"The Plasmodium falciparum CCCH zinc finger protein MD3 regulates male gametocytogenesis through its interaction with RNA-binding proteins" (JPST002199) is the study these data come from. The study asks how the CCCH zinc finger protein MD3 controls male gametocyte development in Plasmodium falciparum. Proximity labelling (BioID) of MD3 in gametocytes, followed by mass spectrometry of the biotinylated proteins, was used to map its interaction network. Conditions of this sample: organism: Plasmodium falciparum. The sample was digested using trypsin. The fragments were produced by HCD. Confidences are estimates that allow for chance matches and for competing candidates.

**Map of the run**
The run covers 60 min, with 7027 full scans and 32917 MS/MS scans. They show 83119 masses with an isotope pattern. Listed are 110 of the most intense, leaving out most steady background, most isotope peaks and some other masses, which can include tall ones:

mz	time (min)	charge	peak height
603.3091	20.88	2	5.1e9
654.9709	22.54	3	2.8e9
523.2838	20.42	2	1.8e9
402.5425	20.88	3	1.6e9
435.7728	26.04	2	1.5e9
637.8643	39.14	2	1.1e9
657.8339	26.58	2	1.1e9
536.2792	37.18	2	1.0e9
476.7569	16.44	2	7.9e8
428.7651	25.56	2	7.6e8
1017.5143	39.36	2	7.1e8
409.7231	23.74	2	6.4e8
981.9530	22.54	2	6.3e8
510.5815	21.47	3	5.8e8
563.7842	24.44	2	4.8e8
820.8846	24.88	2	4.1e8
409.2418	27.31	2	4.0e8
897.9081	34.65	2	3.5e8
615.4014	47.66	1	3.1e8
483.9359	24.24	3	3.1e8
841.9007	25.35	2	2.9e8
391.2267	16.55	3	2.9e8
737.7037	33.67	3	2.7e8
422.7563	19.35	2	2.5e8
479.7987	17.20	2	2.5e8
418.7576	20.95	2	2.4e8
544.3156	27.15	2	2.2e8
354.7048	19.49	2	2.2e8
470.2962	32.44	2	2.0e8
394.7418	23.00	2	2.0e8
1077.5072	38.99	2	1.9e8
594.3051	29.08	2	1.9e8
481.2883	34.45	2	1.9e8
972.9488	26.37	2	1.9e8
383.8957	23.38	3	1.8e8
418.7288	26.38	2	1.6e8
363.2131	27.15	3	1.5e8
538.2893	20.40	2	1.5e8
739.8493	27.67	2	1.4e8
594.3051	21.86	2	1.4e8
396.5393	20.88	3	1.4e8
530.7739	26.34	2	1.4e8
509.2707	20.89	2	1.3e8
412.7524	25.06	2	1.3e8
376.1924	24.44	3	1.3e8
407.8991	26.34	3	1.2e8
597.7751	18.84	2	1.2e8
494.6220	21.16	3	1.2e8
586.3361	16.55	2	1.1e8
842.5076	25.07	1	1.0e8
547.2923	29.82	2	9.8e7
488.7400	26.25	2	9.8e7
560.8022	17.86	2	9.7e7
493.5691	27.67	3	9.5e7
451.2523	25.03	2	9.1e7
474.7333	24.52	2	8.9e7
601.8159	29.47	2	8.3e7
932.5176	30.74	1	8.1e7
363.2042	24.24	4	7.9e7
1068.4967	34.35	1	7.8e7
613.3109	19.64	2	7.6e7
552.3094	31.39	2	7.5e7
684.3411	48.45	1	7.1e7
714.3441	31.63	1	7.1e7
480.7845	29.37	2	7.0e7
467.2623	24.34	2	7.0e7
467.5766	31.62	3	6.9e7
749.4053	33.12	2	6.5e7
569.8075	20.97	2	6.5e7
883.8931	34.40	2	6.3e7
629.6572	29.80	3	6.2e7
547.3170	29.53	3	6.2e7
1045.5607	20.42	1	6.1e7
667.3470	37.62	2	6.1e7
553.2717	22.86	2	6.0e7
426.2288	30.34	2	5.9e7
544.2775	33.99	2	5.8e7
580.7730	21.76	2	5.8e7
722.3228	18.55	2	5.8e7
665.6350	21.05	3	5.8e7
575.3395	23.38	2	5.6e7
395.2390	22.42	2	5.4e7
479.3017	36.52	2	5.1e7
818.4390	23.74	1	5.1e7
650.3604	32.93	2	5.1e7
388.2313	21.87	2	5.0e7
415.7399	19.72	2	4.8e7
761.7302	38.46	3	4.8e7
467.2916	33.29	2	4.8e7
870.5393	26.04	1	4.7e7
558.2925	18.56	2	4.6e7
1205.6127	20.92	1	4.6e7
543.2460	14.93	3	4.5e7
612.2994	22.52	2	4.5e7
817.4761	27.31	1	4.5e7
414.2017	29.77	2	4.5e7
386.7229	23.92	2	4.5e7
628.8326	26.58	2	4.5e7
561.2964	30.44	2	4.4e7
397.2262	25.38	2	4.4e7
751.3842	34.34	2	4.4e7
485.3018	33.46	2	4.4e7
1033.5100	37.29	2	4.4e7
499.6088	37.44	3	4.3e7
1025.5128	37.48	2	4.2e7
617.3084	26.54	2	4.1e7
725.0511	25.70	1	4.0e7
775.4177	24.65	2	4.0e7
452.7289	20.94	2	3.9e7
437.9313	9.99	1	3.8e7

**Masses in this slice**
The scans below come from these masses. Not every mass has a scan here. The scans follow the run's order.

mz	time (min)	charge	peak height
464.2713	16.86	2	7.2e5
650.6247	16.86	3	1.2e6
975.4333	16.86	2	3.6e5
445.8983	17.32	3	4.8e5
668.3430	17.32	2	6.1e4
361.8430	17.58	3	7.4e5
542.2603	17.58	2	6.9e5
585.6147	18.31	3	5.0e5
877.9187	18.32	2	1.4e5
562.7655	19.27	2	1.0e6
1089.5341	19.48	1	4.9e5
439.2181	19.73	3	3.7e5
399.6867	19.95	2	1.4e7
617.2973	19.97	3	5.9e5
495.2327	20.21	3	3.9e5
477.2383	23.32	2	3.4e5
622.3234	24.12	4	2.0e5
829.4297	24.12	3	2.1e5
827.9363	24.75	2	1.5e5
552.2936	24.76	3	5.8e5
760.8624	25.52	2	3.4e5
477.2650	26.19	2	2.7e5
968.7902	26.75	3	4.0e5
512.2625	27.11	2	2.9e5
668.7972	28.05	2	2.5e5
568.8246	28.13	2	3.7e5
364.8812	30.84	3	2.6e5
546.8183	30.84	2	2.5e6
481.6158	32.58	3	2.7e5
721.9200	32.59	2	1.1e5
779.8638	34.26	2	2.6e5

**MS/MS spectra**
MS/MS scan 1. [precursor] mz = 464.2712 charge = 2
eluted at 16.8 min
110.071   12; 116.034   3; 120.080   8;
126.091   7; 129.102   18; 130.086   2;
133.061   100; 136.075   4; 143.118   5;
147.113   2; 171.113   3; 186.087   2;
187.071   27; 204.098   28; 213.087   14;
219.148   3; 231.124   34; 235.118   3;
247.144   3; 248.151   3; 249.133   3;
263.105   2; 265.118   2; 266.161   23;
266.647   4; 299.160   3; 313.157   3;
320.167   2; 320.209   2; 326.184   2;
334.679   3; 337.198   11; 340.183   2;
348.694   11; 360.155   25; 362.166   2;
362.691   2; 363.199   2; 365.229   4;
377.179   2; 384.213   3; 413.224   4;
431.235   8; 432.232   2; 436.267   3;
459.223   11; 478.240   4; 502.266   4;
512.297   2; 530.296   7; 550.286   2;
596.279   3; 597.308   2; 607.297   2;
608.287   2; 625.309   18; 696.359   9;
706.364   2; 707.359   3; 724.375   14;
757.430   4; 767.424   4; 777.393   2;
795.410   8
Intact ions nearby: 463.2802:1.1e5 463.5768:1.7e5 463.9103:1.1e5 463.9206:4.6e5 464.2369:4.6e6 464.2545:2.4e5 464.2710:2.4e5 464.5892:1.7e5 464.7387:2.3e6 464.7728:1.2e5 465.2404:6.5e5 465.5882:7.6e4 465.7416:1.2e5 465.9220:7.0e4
What it could be: not identified

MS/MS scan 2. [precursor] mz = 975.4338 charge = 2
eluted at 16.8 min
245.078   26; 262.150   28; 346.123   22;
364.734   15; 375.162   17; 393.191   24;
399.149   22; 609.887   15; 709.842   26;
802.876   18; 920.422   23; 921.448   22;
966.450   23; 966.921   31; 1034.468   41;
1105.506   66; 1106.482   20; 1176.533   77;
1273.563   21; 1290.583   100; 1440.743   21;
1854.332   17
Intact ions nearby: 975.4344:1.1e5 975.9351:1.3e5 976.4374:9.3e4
What it could be:
  DETADKNAANNGEQVMSR 99%
Fragment ions:
245.078   26 "b2"; 262.150   28 "y2"; 346.123   22 "b3";
364.734   15 "unknown"; 375.162   17 "unknown"; 393.191   24 "y3";
399.149   22 "b4-H2O"; 609.887   15 "unknown"; 709.842   26 "y13²⁺";
802.876   18 "y15²⁺"; 920.422   23 "y8"; 921.448   22 "unknown";
966.450   23 "unknown"; 966.921   31 "prec-NH3²⁺"; 1034.468   41 "y9";
1105.506   66 "y10"; 1106.482   20 "unknown"; 1176.533   77 "y11";
1273.563   21 "y12-NH3"; 1290.583   100 "y12"; 1440.743   21 "unknown";
1854.332   17 "unknown"

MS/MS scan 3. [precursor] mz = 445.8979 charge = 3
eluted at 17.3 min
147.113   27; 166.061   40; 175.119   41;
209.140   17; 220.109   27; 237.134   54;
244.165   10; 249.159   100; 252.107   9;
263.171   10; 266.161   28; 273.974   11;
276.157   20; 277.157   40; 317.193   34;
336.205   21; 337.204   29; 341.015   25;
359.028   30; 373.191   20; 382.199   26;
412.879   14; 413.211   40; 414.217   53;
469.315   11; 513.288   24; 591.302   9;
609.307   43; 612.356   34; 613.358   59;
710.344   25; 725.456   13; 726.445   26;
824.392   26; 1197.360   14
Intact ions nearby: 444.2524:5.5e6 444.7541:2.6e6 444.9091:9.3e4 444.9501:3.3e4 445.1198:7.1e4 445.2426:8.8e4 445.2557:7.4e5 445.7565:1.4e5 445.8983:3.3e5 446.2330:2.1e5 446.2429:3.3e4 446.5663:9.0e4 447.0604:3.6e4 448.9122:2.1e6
What it could be:
  VHFKNTYEAAR 99%
Fragment ions:
147.113   27 "unknown"; 166.061   40 "unknown"; 175.119   41 "y1";
209.140   17 "a2"; 220.109   27 "unknown"; 237.134   54 "b2";
244.165   10 "unknown"; 249.159   100 "unknown"; 252.107   9 "unknown";
263.171   10 "unknown"; 266.161   28 "unknown"; 273.974   11 "unknown";
276.157   20 "unknown"; 277.157   40 "unknown"; 317.193   34 "y3";
336.205   21 "unknown"; 337.204   29 "unknown"; 341.015   25 "unknown";
359.028   30 "unknown"; 373.191   20 "unknown"; 382.199   26 "unknown";
412.879   14 "unknown"; 413.211   40 "unknown"; 414.217   53 "unknown";
469.315   11 "unknown"; 513.288   24 "unknown"; 591.302   9 "unknown";
609.307   43 "y5"; 612.356   34 "unknown"; 613.358   59 "unknown";
710.344   25 "y6"; 725.456   13 "unknown"; 726.445   26 "unknown";
824.392   26 "y7"; 1197.360   14 "unknown"

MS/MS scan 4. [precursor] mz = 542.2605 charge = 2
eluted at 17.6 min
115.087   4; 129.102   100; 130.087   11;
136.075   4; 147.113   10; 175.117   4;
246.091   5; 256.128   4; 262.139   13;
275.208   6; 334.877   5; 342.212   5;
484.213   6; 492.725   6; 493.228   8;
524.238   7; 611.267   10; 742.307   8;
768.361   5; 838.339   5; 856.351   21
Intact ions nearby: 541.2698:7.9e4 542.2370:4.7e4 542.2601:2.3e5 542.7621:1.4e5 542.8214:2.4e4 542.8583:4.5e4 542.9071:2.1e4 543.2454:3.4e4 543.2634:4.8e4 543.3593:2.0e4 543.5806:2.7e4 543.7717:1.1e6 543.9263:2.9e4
What it could be:
  VKNMSFDDK 99%
Fragment ions:
115.087   4 "unknown"; 129.102   100 "y1-H2O"; 130.087   11 "y1-NH3";
136.075   4 "unknown"; 147.113   10 "y1"; 175.117   4 "unknown";
246.091   5 "internal NM"; 256.128   4 "unknown"; 262.139   13 "y2";
275.208   6 "unknown"; 334.877   5 "unknown"; 342.212   5 "b3";
484.213   6 "y8-NH3²⁺"; 492.725   6 "y8²⁺"; 493.228   8 "unknown";
524.238   7 "y4"; 611.267   10 "y5"; 742.307   8 "y6";
768.361   5 "unknown"; 838.339   5 "y7-H2O"; 856.351   21 "y7"

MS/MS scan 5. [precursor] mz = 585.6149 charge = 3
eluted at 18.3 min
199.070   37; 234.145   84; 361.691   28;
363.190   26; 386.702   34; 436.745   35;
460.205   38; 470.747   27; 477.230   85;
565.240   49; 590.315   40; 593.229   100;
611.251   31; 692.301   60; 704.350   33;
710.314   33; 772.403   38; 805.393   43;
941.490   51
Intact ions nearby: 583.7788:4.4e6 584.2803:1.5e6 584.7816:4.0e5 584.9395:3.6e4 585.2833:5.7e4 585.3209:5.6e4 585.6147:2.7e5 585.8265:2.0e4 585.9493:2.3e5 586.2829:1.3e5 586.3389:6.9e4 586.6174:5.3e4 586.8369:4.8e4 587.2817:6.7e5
What it could be:
  EDTQHVINNNINESK 99%
Fragment ions:
199.070   37 "unknown"; 234.145   84 "y2"; 361.691   28 "unknown";
363.190   26 "y3"; 386.702   34 "unknown"; 436.745   35 "unknown";
460.205   38 "y4-NH3"; 470.747   27 "unknown"; 477.230   85 "y4";
565.240   49 "unknown"; 590.315   40 "y5"; 593.229   100 "b5-H2O";
611.251   31 "b5"; 692.301   60 "b6-H2O"; 704.350   33 "y6";
710.314   33 "b6"; 772.403   38 "unknown"; 805.393   43 "b7-H2O";
941.490   51 "unknown"

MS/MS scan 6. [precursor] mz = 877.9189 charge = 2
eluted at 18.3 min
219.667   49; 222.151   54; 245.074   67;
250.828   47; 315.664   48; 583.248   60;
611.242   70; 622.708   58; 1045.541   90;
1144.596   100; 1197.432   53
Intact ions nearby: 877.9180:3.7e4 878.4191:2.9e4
What it could be:
  EDTQHVINNNINESK 60%
Fragment ions:
219.667   49 "unknown"; 222.151   54 "unknown"; 245.074   67 "b2";
250.828   47 "unknown"; 315.664   48 "unknown"; 583.248   60 "a5";
611.242   70 "b5"; 622.708   58 "unknown"; 1045.541   90 "y9";
1144.596   100 "y10"; 1197.432   53 "unknown"

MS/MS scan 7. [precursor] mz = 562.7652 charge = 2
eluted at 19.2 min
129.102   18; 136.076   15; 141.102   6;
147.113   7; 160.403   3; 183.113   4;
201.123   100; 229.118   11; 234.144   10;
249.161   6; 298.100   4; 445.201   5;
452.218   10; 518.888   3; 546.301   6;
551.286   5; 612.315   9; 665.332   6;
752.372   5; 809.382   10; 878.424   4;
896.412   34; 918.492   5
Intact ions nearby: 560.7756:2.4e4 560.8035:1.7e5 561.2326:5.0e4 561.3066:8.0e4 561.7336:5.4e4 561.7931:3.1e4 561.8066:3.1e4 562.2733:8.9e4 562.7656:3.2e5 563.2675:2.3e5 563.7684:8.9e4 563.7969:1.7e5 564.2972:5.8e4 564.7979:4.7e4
What it could be:
  DLSGSNVSMSK 99%
Fragment ions:
129.102   18 "y1-H2O"; 136.076   15 "unknown"; 141.102   6 "unknown";
147.113   7 "y1"; 160.403   3 "unknown"; 183.113   4 "unknown";
201.123   100 "a2"; 229.118   11 "b2"; 234.144   10 "y2";
249.161   6 "unknown"; 298.100   4 "unknown"; 445.201   5 "unknown";
452.218   10 "y4"; 518.888   3 "unknown"; 546.301   6 "unknown";
551.286   5 "y5"; 612.315   9 "unknown"; 665.332   6 "y6";
752.372   5 "unknown"; 809.382   10 "y8"; 878.424   4 "unknown";
896.412   34 "y9"; 918.492   5 "unknown"

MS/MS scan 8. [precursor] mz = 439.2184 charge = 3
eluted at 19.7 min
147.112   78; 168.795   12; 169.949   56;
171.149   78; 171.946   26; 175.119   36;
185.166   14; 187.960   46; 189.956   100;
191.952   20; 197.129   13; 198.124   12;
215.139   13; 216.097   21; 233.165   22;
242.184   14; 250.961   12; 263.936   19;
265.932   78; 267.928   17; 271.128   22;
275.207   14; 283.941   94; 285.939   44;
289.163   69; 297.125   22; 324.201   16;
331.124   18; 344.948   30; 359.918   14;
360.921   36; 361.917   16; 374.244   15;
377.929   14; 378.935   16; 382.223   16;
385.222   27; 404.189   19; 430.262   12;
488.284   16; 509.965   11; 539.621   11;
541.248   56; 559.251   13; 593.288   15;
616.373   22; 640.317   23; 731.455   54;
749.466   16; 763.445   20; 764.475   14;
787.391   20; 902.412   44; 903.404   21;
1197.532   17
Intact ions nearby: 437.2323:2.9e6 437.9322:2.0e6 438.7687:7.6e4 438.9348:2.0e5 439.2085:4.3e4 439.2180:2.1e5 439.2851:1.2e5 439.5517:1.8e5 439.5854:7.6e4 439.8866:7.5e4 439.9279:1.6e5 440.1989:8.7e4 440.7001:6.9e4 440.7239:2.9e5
What it could be:
  VVSQDFVHDNR 99%
Fragment ions:
147.112   78 "unknown"; 168.795   12 "unknown"; 169.949   56 "unknown";
171.149   78 "a2"; 171.946   26 "unknown"; 175.119   36 "y1";
185.166   14 "unknown"; 187.960   46 "unknown"; 189.956   100 "unknown";
191.952   20 "unknown"; 197.129   13 "unknown"; 198.124   12 "unknown";
215.139   13 "unknown"; 216.097   21 "unknown"; 233.165   22 "unknown";
242.184   14 "unknown"; 250.961   12 "unknown"; 263.936   19 "unknown";
265.932   78 "unknown"; 267.928   17 "unknown"; 271.128   22 "y4²⁺";
275.207   14 "unknown"; 283.941   94 "unknown"; 285.939   44 "unknown";
289.163   69 "y2"; 297.125   22 "unknown"; 324.201   16 "unknown";
331.124   18 "internal SQD"; 344.948   30 "unknown"; 359.918   14 "unknown";
360.921   36 "unknown"; 361.917   16 "unknown"; 374.244   15 "unknown";
377.929   14 "unknown"; 378.935   16 "unknown"; 382.223   16 "unknown";
385.222   27 "unknown"; 404.189   19 "y3"; 430.262   12 "unknown";
488.284   16 "unknown"; 509.965   11 "unknown"; 539.621   11 "unknown";
541.248   56 "y4"; 559.251   13 "y9²⁺"; 593.288   15 "unknown";
616.373   22 "unknown"; 640.317   23 "y5"; 731.455   54 "unknown";
749.466   16 "unknown"; 763.445   20 "unknown"; 764.475   14 "unknown";
787.391   20 "y6"; 902.412   44 "y7"; 903.404   21 "unknown";
1197.532   17 "unknown"

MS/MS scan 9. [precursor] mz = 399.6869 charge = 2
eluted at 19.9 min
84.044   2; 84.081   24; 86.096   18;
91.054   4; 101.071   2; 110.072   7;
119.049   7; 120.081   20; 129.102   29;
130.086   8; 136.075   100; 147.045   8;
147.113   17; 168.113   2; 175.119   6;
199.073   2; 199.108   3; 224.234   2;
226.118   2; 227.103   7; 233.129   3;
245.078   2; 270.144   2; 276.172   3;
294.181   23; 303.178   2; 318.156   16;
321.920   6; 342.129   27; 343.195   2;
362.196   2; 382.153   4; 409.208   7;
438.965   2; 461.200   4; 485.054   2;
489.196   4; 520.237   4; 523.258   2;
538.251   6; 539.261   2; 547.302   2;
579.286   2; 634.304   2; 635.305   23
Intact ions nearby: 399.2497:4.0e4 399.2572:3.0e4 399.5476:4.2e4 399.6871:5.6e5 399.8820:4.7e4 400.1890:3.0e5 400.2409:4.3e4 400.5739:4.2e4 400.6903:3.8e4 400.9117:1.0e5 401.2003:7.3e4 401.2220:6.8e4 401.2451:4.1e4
What it could be: none found

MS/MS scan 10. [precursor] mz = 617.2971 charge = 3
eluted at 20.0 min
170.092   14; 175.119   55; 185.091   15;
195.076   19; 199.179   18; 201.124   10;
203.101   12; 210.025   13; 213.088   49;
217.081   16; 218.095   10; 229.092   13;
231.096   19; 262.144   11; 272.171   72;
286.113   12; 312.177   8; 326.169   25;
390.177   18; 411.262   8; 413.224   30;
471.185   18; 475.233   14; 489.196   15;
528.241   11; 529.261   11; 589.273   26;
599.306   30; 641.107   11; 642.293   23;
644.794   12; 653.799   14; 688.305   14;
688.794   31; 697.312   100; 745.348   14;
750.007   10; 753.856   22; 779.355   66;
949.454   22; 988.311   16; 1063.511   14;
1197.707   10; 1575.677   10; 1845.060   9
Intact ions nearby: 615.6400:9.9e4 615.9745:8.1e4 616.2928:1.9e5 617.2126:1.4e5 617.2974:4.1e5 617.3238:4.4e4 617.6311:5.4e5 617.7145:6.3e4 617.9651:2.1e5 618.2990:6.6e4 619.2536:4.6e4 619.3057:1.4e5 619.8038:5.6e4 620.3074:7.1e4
What it could be:
  ETLISENNGLHNDTHR 99%
Fragment ions:
170.092   14 "unknown"; 175.119   55 "y1"; 185.091   15 "unknown";
195.076   19 "unknown"; 199.179   18 "unknown"; 201.124   10 "internal IS";
203.101   12 "a2"; 210.025   13 "unknown"; 213.088   49 "b2-H2O";
217.081   16 "internal SE"; 218.095   10 "unknown"; 229.092   13 "internal NN";
231.096   19 "b2"; 262.144   11 "unknown"; 272.171   72 "unknown";
286.113   12 "internal NNG"; 312.177   8 "y2"; 326.169   25 "b3-H2O";
390.177   18 "y6²⁺"; 411.262   8 "unknown"; 413.224   30 "y3";
471.185   18 "unknown"; 475.233   14 "y8²⁺"; 489.196   15 "unknown";
528.241   11 "unknown"; 529.261   11 "unknown"; 589.273   26 "y10²⁺";
599.306   30 "unknown"; 641.107   11 "unknown"; 642.293   23 "y5";
644.794   12 "y11-H2O²⁺"; 653.799   14 "y11²⁺"; 688.305   14 "y12-H2O²⁺";
688.794   31 "y12-NH3²⁺"; 697.312   100 "y12²⁺"; 745.348   14 "y13-NH3²⁺";
750.007   10 "unknown"; 753.856   22 "y13²⁺"; 779.355   66 "y6";
949.454   22 "y8"; 988.311   16 "unknown"; 1063.511   14 "y9";
1197.707   10 "unknown"; 1575.677   10 "unknown"; 1845.060   9 "unknown"

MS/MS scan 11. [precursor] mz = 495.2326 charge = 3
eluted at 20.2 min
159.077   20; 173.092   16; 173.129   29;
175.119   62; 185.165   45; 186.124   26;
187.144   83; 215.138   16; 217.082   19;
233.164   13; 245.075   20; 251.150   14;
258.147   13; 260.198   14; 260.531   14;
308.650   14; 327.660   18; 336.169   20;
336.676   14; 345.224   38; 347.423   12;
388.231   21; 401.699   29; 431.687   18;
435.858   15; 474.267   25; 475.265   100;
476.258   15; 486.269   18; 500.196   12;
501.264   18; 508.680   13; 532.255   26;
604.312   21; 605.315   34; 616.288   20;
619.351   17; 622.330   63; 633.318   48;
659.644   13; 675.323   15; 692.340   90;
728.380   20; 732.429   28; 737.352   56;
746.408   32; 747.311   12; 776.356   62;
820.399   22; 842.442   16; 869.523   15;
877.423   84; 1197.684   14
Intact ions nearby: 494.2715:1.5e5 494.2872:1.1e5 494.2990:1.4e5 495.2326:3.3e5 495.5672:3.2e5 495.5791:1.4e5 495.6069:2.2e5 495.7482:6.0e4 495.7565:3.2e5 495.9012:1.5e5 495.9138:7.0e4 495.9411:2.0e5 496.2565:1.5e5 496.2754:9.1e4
What it could be:
  KKEDDMDFSNVR 99%
Fragment ions:
159.077   20 "unknown"; 173.092   16 "unknown"; 173.129   29 "unknown";
175.119   62 "y1"; 185.165   45 "unknown"; 186.124   26 "unknown";
187.144   83 "unknown"; 215.138   16 "unknown"; 217.082   19 "unknown";
233.164   13 "unknown"; 245.075   20 "unknown"; 251.150   14 "unknown";
258.147   13 "unknown"; 260.198   14 "unknown"; 260.531   14 "unknown";
308.650   14 "b5²⁺"; 327.660   18 "unknown"; 336.169   20 "unknown";
336.676   14 "unknown"; 345.224   38 "unknown"; 347.423   12 "unknown";
388.231   21 "y3"; 401.699   29 "unknown"; 431.687   18 "b7²⁺";
435.858   15 "unknown"; 474.267   25 "unknown"; 475.265   100 "y4";
476.258   15 "unknown"; 486.269   18 "unknown"; 500.196   12 "unknown";
501.264   18 "b4"; 508.680   13 "unknown"; 532.255   26 "unknown";
604.312   21 "y5-H2O"; 605.315   34 "y5-NH3"; 616.288   20 "b5";
619.351   17 "unknown"; 622.330   63 "y5"; 633.318   48 "unknown";
659.644   13 "unknown"; 675.323   15 "unknown"; 692.340   90 "unknown";
728.380   20 "unknown"; 732.429   28 "unknown"; 737.352   56 "y6";
746.408   32 "unknown"; 747.311   12 "unknown"; 776.356   62 "unknown";
820.399   22 "unknown"; 842.442   16 "unknown"; 869.523   15 "unknown";
877.423   84 "unknown"; 1197.684   14 "unknown"
Probably co-isolated: LGQSMEAVR (2+), giving y3 345.22, y4 474.27, y6 692.34, y7 820.40, y8 877.42

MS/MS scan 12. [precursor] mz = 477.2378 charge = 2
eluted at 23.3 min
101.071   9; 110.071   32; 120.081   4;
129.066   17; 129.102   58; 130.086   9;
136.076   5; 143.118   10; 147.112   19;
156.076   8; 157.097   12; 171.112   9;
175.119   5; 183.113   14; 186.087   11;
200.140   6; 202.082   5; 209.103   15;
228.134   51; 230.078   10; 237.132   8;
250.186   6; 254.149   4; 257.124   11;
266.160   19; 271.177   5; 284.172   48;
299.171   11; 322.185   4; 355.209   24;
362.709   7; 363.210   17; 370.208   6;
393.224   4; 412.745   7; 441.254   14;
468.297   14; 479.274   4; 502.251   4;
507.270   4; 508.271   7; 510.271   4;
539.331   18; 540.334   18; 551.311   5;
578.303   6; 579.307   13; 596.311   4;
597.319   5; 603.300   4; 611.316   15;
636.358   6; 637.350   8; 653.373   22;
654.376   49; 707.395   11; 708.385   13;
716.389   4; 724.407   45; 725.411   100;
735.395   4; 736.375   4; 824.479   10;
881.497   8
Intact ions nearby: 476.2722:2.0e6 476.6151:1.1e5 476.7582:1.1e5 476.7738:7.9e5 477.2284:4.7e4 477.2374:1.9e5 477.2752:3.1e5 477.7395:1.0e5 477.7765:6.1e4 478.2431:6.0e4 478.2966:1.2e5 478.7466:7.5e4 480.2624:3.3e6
What it could be:
  NDITTSFR 90%
Fragment ions:
101.071   9 "unknown"; 110.071   32 "unknown"; 120.081   4 "imm(F)";
129.066   17 "unknown"; 129.102   58 "unknown"; 130.086   9 "unknown";
136.076   5 "unknown"; 143.118   10 "unknown"; 147.112   19 "unknown";
156.076   8 "unknown"; 157.097   12 "unknown"; 171.112   9 "unknown";
175.119   5 "y1"; 183.113   14 "unknown"; 186.087   11 "unknown";
200.140   6 "unknown"; 202.082   5 "a2"; 209.103   15 "unknown";
228.134   51 "unknown"; 230.078   10 "b2"; 237.132   8 "unknown";
250.186   6 "unknown"; 254.149   4 "unknown"; 257.124   11 "unknown";
266.160   19 "unknown"; 271.177   5 "unknown"; 284.172   48 "unknown";
299.171   11 "unknown"; 322.185   4 "y2"; 355.209   24 "unknown";
362.709   7 "y6²⁺"; 363.210   17 "unknown"; 370.208   6 "unknown";
393.224   4 "unknown"; 412.745   7 "unknown"; 441.254   14 "unknown";
468.297   14 "unknown"; 479.274   4 "unknown"; 502.251   4 "unknown";
507.270   4 "unknown"; 508.271   7 "unknown"; 510.271   4 "y4";
539.331   18 "unknown"; 540.334   18 "unknown"; 551.311   5 "unknown";
578.303   6 "unknown"; 579.307   13 "unknown"; 596.311   4 "unknown";
597.319   5 "unknown"; 603.300   4 "unknown"; 611.316   15 "y5";
636.358   6 "unknown"; 637.350   8 "unknown"; 653.373   22 "unknown";
654.376   49 "unknown"; 707.395   11 "unknown"; 708.385   13 "unknown";
716.389   4 "unknown"; 724.407   45 "y6"; 725.411   100 "unknown";
735.395   4 "unknown"; 736.375   4 "unknown"; 824.479   10 "unknown";
881.497   8 "unknown"

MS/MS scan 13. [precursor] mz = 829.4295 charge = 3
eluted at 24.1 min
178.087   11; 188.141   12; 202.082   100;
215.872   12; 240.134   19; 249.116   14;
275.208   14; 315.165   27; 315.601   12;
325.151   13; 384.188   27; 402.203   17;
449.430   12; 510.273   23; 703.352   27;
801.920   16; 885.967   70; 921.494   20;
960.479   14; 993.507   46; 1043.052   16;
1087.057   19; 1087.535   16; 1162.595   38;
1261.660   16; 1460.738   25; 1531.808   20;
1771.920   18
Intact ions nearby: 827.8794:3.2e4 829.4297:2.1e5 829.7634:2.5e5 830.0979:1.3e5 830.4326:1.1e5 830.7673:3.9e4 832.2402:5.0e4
What it could be:
  SNLSVGSAPAAAAQVTTEKPSEDKK 99%
Fragment ions:
178.087   11 "unknown"; 188.141   12 "unknown"; 202.082   100 "b2";
215.872   12 "unknown"; 240.134   19 "internal APA"; 249.116   14 "unknown";
275.208   14 "y2"; 315.165   27 "b3"; 315.601   12 "unknown";
325.151   13 "unknown"; 384.188   27 "b4-H2O"; 402.203   17 "b4";
449.430   12 "unknown"; 510.273   23 "unknown"; 703.352   27 "y6";
801.920   16 "y15²⁺"; 885.967   70 "y17²⁺"; 921.494   20 "y18²⁺";
960.479   14 "unknown"; 993.507   46 "y20²⁺"; 1043.052   16 "y21²⁺";
1087.057   19 "unknown"; 1087.535   16 "unknown"; 1162.595   38 "y10";
1261.660   16 "y11"; 1460.738   25 "y13"; 1531.808   20 "y14";
1771.920   18 "unknown"

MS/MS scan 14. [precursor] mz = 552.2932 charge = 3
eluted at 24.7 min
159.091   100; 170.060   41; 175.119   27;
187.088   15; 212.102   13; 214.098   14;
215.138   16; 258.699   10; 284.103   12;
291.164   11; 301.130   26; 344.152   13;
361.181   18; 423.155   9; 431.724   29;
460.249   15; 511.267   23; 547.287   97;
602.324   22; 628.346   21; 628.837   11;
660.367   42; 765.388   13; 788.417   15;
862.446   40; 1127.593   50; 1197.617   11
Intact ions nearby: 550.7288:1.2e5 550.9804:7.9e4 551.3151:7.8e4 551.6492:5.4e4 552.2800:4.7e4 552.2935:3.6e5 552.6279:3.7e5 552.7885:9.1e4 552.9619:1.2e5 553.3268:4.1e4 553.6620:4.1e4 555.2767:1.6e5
What it could be:
  WNVKPNQQISVGER 99%
Fragment ions:
159.091   100 "imm(W)"; 170.060   41 "unknown"; 175.119   27 "y1";
187.088   15 "unknown"; 212.102   13 "internal PN"; 214.098   14 "unknown";
215.138   16 "unknown"; 258.699   10 "unknown"; 284.103   12 "b2-NH3";
291.164   11 "unknown"; 301.130   26 "b2"; 344.152   13 "y3-NH3";
361.181   18 "y3"; 423.155   9 "unknown"; 431.724   29 "unknown";
460.249   15 "y4"; 511.267   23 "b4-NH3"; 547.287   97 "y5";
602.324   22 "unknown"; 628.346   21 "y11²⁺"; 628.837   11 "unknown";
660.367   42 "y6"; 765.388   13 "unknown"; 788.417   15 "y7";
862.446   40 "unknown"; 1127.593   50 "y10"; 1197.617   11 "unknown"

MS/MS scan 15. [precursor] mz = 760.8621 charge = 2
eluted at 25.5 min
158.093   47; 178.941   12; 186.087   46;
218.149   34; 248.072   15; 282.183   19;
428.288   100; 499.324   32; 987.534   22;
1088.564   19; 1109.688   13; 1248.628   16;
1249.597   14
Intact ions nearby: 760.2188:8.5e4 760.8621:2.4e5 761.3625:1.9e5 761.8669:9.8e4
What it could be:
  NASC[+57.0215]TTNC[+57.0215]LAPLAK 50%
  NASC[+57.0215]TTNC[+57.0215]LAPIAK 50%
Fragment ions for the first candidate:
158.093   47 "a2"; 178.941   12 "unknown"; 186.087   46 "b2";
218.149   34 "y2"; 248.072   15 "internal SC[+57.0215]"; 282.183   19 "internal LAP";
428.288   100 "y4"; 499.324   32 "y5"; 987.534   22 "y9";
1088.564   19 "y10"; 1109.688   13 "unknown"; 1248.628   16 "y11";
1249.597   14 "unknown"

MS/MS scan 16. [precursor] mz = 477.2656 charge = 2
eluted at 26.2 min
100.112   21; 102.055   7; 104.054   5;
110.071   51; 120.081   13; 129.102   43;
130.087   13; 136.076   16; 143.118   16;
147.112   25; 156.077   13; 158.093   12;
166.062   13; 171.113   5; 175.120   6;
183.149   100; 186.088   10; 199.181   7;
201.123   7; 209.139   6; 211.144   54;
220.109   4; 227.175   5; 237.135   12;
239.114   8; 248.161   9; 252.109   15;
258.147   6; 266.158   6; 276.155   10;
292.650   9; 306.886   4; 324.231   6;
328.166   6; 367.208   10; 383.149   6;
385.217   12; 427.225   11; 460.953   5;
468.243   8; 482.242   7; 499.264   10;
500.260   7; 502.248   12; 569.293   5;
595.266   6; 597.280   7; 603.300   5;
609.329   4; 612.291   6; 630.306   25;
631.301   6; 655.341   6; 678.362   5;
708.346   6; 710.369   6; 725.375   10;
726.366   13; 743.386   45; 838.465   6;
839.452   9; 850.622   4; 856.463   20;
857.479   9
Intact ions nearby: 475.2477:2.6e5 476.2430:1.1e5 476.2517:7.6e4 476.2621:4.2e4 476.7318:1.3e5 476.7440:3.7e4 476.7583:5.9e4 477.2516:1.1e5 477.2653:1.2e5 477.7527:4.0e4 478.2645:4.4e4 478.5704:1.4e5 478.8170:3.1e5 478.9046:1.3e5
What it could be:
  PLIMNHTK 99%
Fragment ions:
100.112   21 "unknown"; 102.055   7 "unknown"; 104.054   5 "imm(M)";
110.071   51 "imm(H)"; 120.081   13 "unknown"; 129.102   43 "y1-H2O";
130.087   13 "y1-NH3"; 136.076   16 "unknown"; 143.118   16 "unknown";
147.112   25 "y1"; 156.077   13 "unknown"; 158.093   12 "unknown";
166.062   13 "unknown"; 171.113   5 "unknown"; 175.120   6 "unknown";
183.149   100 "a2"; 186.088   10 "unknown"; 199.181   7 "internal LI-CO";
201.123   7 "unknown"; 209.139   6 "unknown"; 211.144   54 "b2";
220.109   4 "unknown"; 227.175   5 "internal LI"; 237.135   12 "unknown";
239.114   8 "internal HT"; 248.161   9 "y2"; 252.109   15 "internal NH";
258.147   6 "unknown"; 266.158   6 "unknown"; 276.155   10 "unknown";
292.650   9 "unknown"; 306.886   4 "unknown"; 324.231   6 "b3";
328.166   6 "unknown"; 367.208   10 "y3-H2O"; 383.149   6 "internal MNH";
385.217   12 "y3"; 427.225   11 "unknown"; 460.953   5 "unknown";
468.243   8 "unknown"; 482.242   7 "y4-NH3"; 499.264   10 "y4";
500.260   7 "unknown"; 502.248   12 "unknown"; 569.293   5 "unknown";
595.266   6 "unknown"; 597.280   7 "unknown"; 603.300   5 "unknown";
609.329   4 "unknown"; 612.291   6 "y5-H2O"; 630.306   25 "y5";
631.301   6 "unknown"; 655.341   6 "unknown"; 678.362   5 "unknown";
708.346   6 "unknown"; 710.369   6 "unknown"; 725.375   10 "y6-H2O";
726.366   13 "y6-NH3"; 743.386   45 "y6"; 838.465   6 "y7-H2O";
839.452   9 "y7-NH3"; 850.622   4 "unknown"; 856.463   20 "y7";
857.479   9 "unknown"

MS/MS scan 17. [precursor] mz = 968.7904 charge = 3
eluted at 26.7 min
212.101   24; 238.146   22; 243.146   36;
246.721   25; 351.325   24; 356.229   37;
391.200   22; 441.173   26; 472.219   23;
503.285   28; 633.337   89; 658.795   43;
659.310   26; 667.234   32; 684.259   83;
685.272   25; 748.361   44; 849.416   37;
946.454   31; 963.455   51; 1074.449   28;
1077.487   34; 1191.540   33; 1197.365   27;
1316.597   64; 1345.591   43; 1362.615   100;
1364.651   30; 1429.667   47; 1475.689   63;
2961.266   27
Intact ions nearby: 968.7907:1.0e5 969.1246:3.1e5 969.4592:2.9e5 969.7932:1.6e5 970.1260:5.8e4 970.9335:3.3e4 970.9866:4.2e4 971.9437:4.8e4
What it could be:
  NKINYPNNDNEIIGNNNNTNMNEIK 99%
Fragment ions:
212.101   24 "internal PN"; 238.146   22 "unknown"; 243.146   36 "b2";
246.721   25 "unknown"; 351.325   24 "unknown"; 356.229   37 "b3";
391.200   22 "internal INY"; 441.173   26 "internal PNND"; 472.219   23 "unknown";
503.285   28 "y4"; 633.337   89 "b5"; 658.795   43 "b11²⁺";
659.310   26 "unknown"; 667.234   32 "unknown"; 684.259   83 "internal PNNDNE";
685.272   25 "unknown"; 748.361   44 "y6"; 849.416   37 "y7";
946.454   31 "unknown"; 963.455   51 "y8"; 1074.449   28 "unknown";
1077.487   34 "y9"; 1191.540   33 "y10"; 1197.365   27 "unknown";
1316.597   64 "b11"; 1345.591   43 "y12-NH3"; 1362.615   100 "y12";
1364.651   30 "unknown"; 1429.667   47 "b12"; 1475.689   63 "y13";
2961.266   27 "unknown"

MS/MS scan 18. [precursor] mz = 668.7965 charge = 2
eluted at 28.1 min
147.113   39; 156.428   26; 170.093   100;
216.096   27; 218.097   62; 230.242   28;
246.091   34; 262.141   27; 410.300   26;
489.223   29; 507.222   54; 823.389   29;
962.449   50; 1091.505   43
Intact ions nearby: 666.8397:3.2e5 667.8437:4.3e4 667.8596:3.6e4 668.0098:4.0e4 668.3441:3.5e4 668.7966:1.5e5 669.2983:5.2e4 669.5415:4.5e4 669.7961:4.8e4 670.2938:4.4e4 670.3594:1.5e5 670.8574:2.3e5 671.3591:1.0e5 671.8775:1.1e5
What it could be:
  NMENEIVNMDK 99%
Fragment ions:
147.113   39 "y1"; 156.428   26 "unknown"; 170.093   100 "unknown";
216.096   27 "unknown"; 218.097   62 "a2"; 230.242   28 "unknown";
246.091   34 "b2"; 262.141   27 "y2"; 410.300   26 "unknown";
489.223   29 "unknown"; 507.222   54 "y4"; 823.389   29 "unknown";
962.449   50 "y8"; 1091.505   43 "y9"

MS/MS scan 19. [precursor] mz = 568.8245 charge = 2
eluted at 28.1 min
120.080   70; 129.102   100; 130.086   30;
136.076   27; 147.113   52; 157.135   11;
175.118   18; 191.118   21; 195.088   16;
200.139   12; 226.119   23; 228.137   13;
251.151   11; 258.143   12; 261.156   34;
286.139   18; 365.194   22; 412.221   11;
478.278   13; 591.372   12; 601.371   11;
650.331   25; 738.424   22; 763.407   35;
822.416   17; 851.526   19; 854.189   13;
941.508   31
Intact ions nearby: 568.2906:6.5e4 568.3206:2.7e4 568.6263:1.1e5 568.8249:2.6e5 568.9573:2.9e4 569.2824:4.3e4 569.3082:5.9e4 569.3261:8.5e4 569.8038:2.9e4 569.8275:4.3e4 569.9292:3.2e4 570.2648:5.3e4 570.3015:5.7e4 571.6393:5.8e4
What it could be:
  DGIIHNIINK 99%
Fragment ions:
120.080   70 "unknown"; 129.102   100 "y1-H2O"; 130.086   30 "y1-NH3";
136.076   27 "unknown"; 147.113   52 "y1"; 157.135   11 "unknown";
175.118   18 "unknown"; 191.118   21 "unknown"; 195.088   16 "unknown";
200.139   12 "unknown"; 226.119   23 "unknown"; 228.137   13 "unknown";
251.151   11 "unknown"; 258.143   12 "a3"; 261.156   34 "y2";
286.139   18 "b3"; 365.194   22 "internal IHN"; 412.221   11 "unknown";
478.278   13 "internal IIHN"; 591.372   12 "unknown"; 601.371   11 "y5";
650.331   25 "b6"; 738.424   22 "y6"; 763.407   35 "b7";
822.416   17 "unknown"; 851.526   19 "y7"; 854.189   13 "unknown";
941.508   31 "unknown"

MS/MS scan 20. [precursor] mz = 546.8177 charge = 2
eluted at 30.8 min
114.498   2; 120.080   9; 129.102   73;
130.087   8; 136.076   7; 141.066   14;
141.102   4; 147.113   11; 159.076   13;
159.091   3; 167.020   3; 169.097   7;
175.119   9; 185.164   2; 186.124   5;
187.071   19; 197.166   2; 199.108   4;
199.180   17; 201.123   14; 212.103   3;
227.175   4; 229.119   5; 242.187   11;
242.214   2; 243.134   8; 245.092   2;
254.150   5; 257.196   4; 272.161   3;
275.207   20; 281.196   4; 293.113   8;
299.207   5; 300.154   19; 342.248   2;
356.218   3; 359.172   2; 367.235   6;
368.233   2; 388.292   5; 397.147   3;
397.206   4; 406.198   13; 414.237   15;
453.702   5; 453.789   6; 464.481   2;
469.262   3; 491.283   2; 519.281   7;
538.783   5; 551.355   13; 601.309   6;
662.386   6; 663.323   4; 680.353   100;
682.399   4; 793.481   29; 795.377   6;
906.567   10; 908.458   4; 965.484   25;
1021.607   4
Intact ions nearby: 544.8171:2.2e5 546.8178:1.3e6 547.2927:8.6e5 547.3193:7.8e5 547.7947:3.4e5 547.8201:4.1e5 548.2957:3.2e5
What it could be:
  ADLIEYLKK 99%
Fragment ions:
114.498   2 "unknown"; 120.080   9 "unknown"; 129.102   73 "y1-H2O";
130.087   8 "y1-NH3"; 136.076   7 "imm(Y)"; 141.066   14 "unknown";
141.102   4 "unknown"; 147.113   11 "y1"; 159.076   13 "a2";
159.091   3 "unknown"; 167.020   3 "unknown"; 169.097   7 "unknown";
175.119   9 "unknown"; 185.164   2 "unknown"; 186.124   5 "unknown";
187.071   19 "b2"; 197.166   2 "unknown"; 199.108   4 "unknown";
199.180   17 "unknown"; 201.123   14 "unknown"; 212.103   3 "unknown";
227.175   4 "unknown"; 229.119   5 "unknown"; 242.187   11 "unknown";
242.214   2 "unknown"; 243.134   8 "unknown"; 245.092   2 "unknown";
254.150   5 "unknown"; 257.196   4 "y2-H2O"; 272.161   3 "a3";
275.207   20 "y2"; 281.196   4 "unknown"; 293.113   8 "unknown";
299.207   5 "unknown"; 300.154   19 "b3"; 342.248   2 "unknown";
356.218   3 "internal LIE"; 359.172   2 "unknown"; 367.235   6 "unknown";
368.233   2 "unknown"; 388.292   5 "y3"; 397.147   3 "unknown";
397.206   4 "unknown"; 406.198   13 "internal IEY"; 414.237   15 "unknown";
453.702   5 "unknown"; 453.789   6 "y7²⁺"; 464.481   2 "unknown";
469.262   3 "unknown"; 491.283   2 "unknown"; 519.281   7 "internal LIEY";
538.783   5 "unknown"; 551.355   13 "y4"; 601.309   6 "unknown";
662.386   6 "y5-H2O"; 663.323   4 "unknown"; 680.353   100 "unknown";
682.399   4 "unknown"; 793.481   29 "y6"; 795.377   6 "unknown";
906.567   10 "y7"; 908.458   4 "unknown"; 965.484   25 "unknown";
1021.607   4 "unknown"
Probably co-isolated: KGLDPNFFR (2+), giving y1 175.12, b2 186.12, b3 299.21, b4 414.24, y5 680.35, y6 795.38, y7 908.46, y8 965.48

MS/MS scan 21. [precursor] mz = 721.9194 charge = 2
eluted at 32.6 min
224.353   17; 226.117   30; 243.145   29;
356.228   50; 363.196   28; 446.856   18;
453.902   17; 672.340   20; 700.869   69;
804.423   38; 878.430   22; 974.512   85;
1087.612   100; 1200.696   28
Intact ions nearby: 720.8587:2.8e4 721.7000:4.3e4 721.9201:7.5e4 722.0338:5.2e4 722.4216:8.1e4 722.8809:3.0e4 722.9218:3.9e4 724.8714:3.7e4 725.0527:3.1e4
What it could be:
  NKIIGLGGVLDTSR 90%
Fragment ions:
224.353   17 "unknown"; 226.117   30 "b2-NH3"; 243.145   29 "b2";
356.228   50 "b3"; 363.196   28 "y3"; 446.856   18 "unknown";
453.902   17 "unknown"; 672.340   20 "unknown"; 700.869   69 "unknown";
804.423   38 "y8"; 878.430   22 "unknown"; 974.512   85 "y10";
1087.612   100 "y11"; 1200.696   28 "y12"

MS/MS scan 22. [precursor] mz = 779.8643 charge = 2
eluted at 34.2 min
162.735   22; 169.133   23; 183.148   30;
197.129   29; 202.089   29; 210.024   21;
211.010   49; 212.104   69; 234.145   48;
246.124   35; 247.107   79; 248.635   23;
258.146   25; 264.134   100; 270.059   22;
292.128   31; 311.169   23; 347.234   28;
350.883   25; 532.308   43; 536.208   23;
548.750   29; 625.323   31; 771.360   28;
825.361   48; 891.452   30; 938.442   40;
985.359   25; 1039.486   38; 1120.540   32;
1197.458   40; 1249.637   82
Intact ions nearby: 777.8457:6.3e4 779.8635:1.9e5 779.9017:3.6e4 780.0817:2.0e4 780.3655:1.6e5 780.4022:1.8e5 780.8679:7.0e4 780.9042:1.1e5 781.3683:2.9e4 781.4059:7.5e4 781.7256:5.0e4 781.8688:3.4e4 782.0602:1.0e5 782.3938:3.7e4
What it could be:
  QYFDNIDMNALSK 99%
Fragment ions:
162.735   22 "unknown"; 169.133   23 "unknown"; 183.148   30 "unknown";
197.129   29 "unknown"; 202.089   29 "unknown"; 210.024   21 "unknown";
211.010   49 "unknown"; 212.104   69 "unknown"; 234.145   48 "y2";
246.124   35 "unknown"; 247.107   79 "unknown"; 248.635   23 "unknown";
258.146   25 "unknown"; 264.134   100 "a2"; 270.059   22 "unknown";
292.128   31 "b2"; 311.169   23 "unknown"; 347.234   28 "y3";
350.883   25 "unknown"; 532.308   43 "y5"; 536.208   23 "b4-H2O";
548.750   29 "unknown"; 625.323   31 "unknown"; 771.360   28 "prec-NH3²⁺";
825.361   48 "unknown"; 891.452   30 "y8"; 938.442   40 "unknown";
985.359   25 "unknown"; 1039.486   38 "unknown"; 1120.540   32 "y10";
1197.458   40 "unknown"; 1249.637   82 "unknown"

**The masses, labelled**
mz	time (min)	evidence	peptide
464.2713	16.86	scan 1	unknown
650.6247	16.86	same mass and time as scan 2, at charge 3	DETADKNAANNGEQVMSR
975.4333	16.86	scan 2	DETADKNAANNGEQVMSR
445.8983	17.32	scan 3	VHFKNTYEAAR
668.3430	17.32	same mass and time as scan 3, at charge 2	VHFKNTYEAAR
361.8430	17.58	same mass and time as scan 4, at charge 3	VKNMSFDDK
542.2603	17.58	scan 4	VKNMSFDDK
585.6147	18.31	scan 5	EDTQHVINNNINESK
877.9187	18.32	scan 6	EDTQHVINNNINESK (uncertain)
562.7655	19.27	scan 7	DLSGSNVSMSK
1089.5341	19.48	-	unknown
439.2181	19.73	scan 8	VVSQDFVHDNR
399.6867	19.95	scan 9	unknown
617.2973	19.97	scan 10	ETLISENNGLHNDTHR
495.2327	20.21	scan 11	KKEDDMDFSNVR
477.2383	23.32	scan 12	NDITTSFR
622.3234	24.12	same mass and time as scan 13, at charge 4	SNLSVGSAPAAAAQVTTEKPSEDKK
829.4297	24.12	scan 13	SNLSVGSAPAAAAQVTTEKPSEDKK
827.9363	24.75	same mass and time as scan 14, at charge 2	WNVKPNQQISVGER
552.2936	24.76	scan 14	WNVKPNQQISVGER
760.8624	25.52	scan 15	NASC[+57.0215]TTNC[+57.0215]LAPLAK (I or L uncertain)
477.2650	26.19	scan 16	PLIMNHTK
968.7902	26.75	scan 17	NKINYPNNDNEIIGNNNNTNMNEIK
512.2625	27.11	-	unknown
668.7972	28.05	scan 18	NMENEIVNMDK
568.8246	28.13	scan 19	DGIIHNIINK
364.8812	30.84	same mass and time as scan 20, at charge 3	ADLIEYLKK
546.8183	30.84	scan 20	ADLIEYLKK
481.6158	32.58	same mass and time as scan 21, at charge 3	NKIIGLGGVLDTSR
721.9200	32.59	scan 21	NKIIGLGGVLDTSR
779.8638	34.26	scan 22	QYFDNIDMNALSK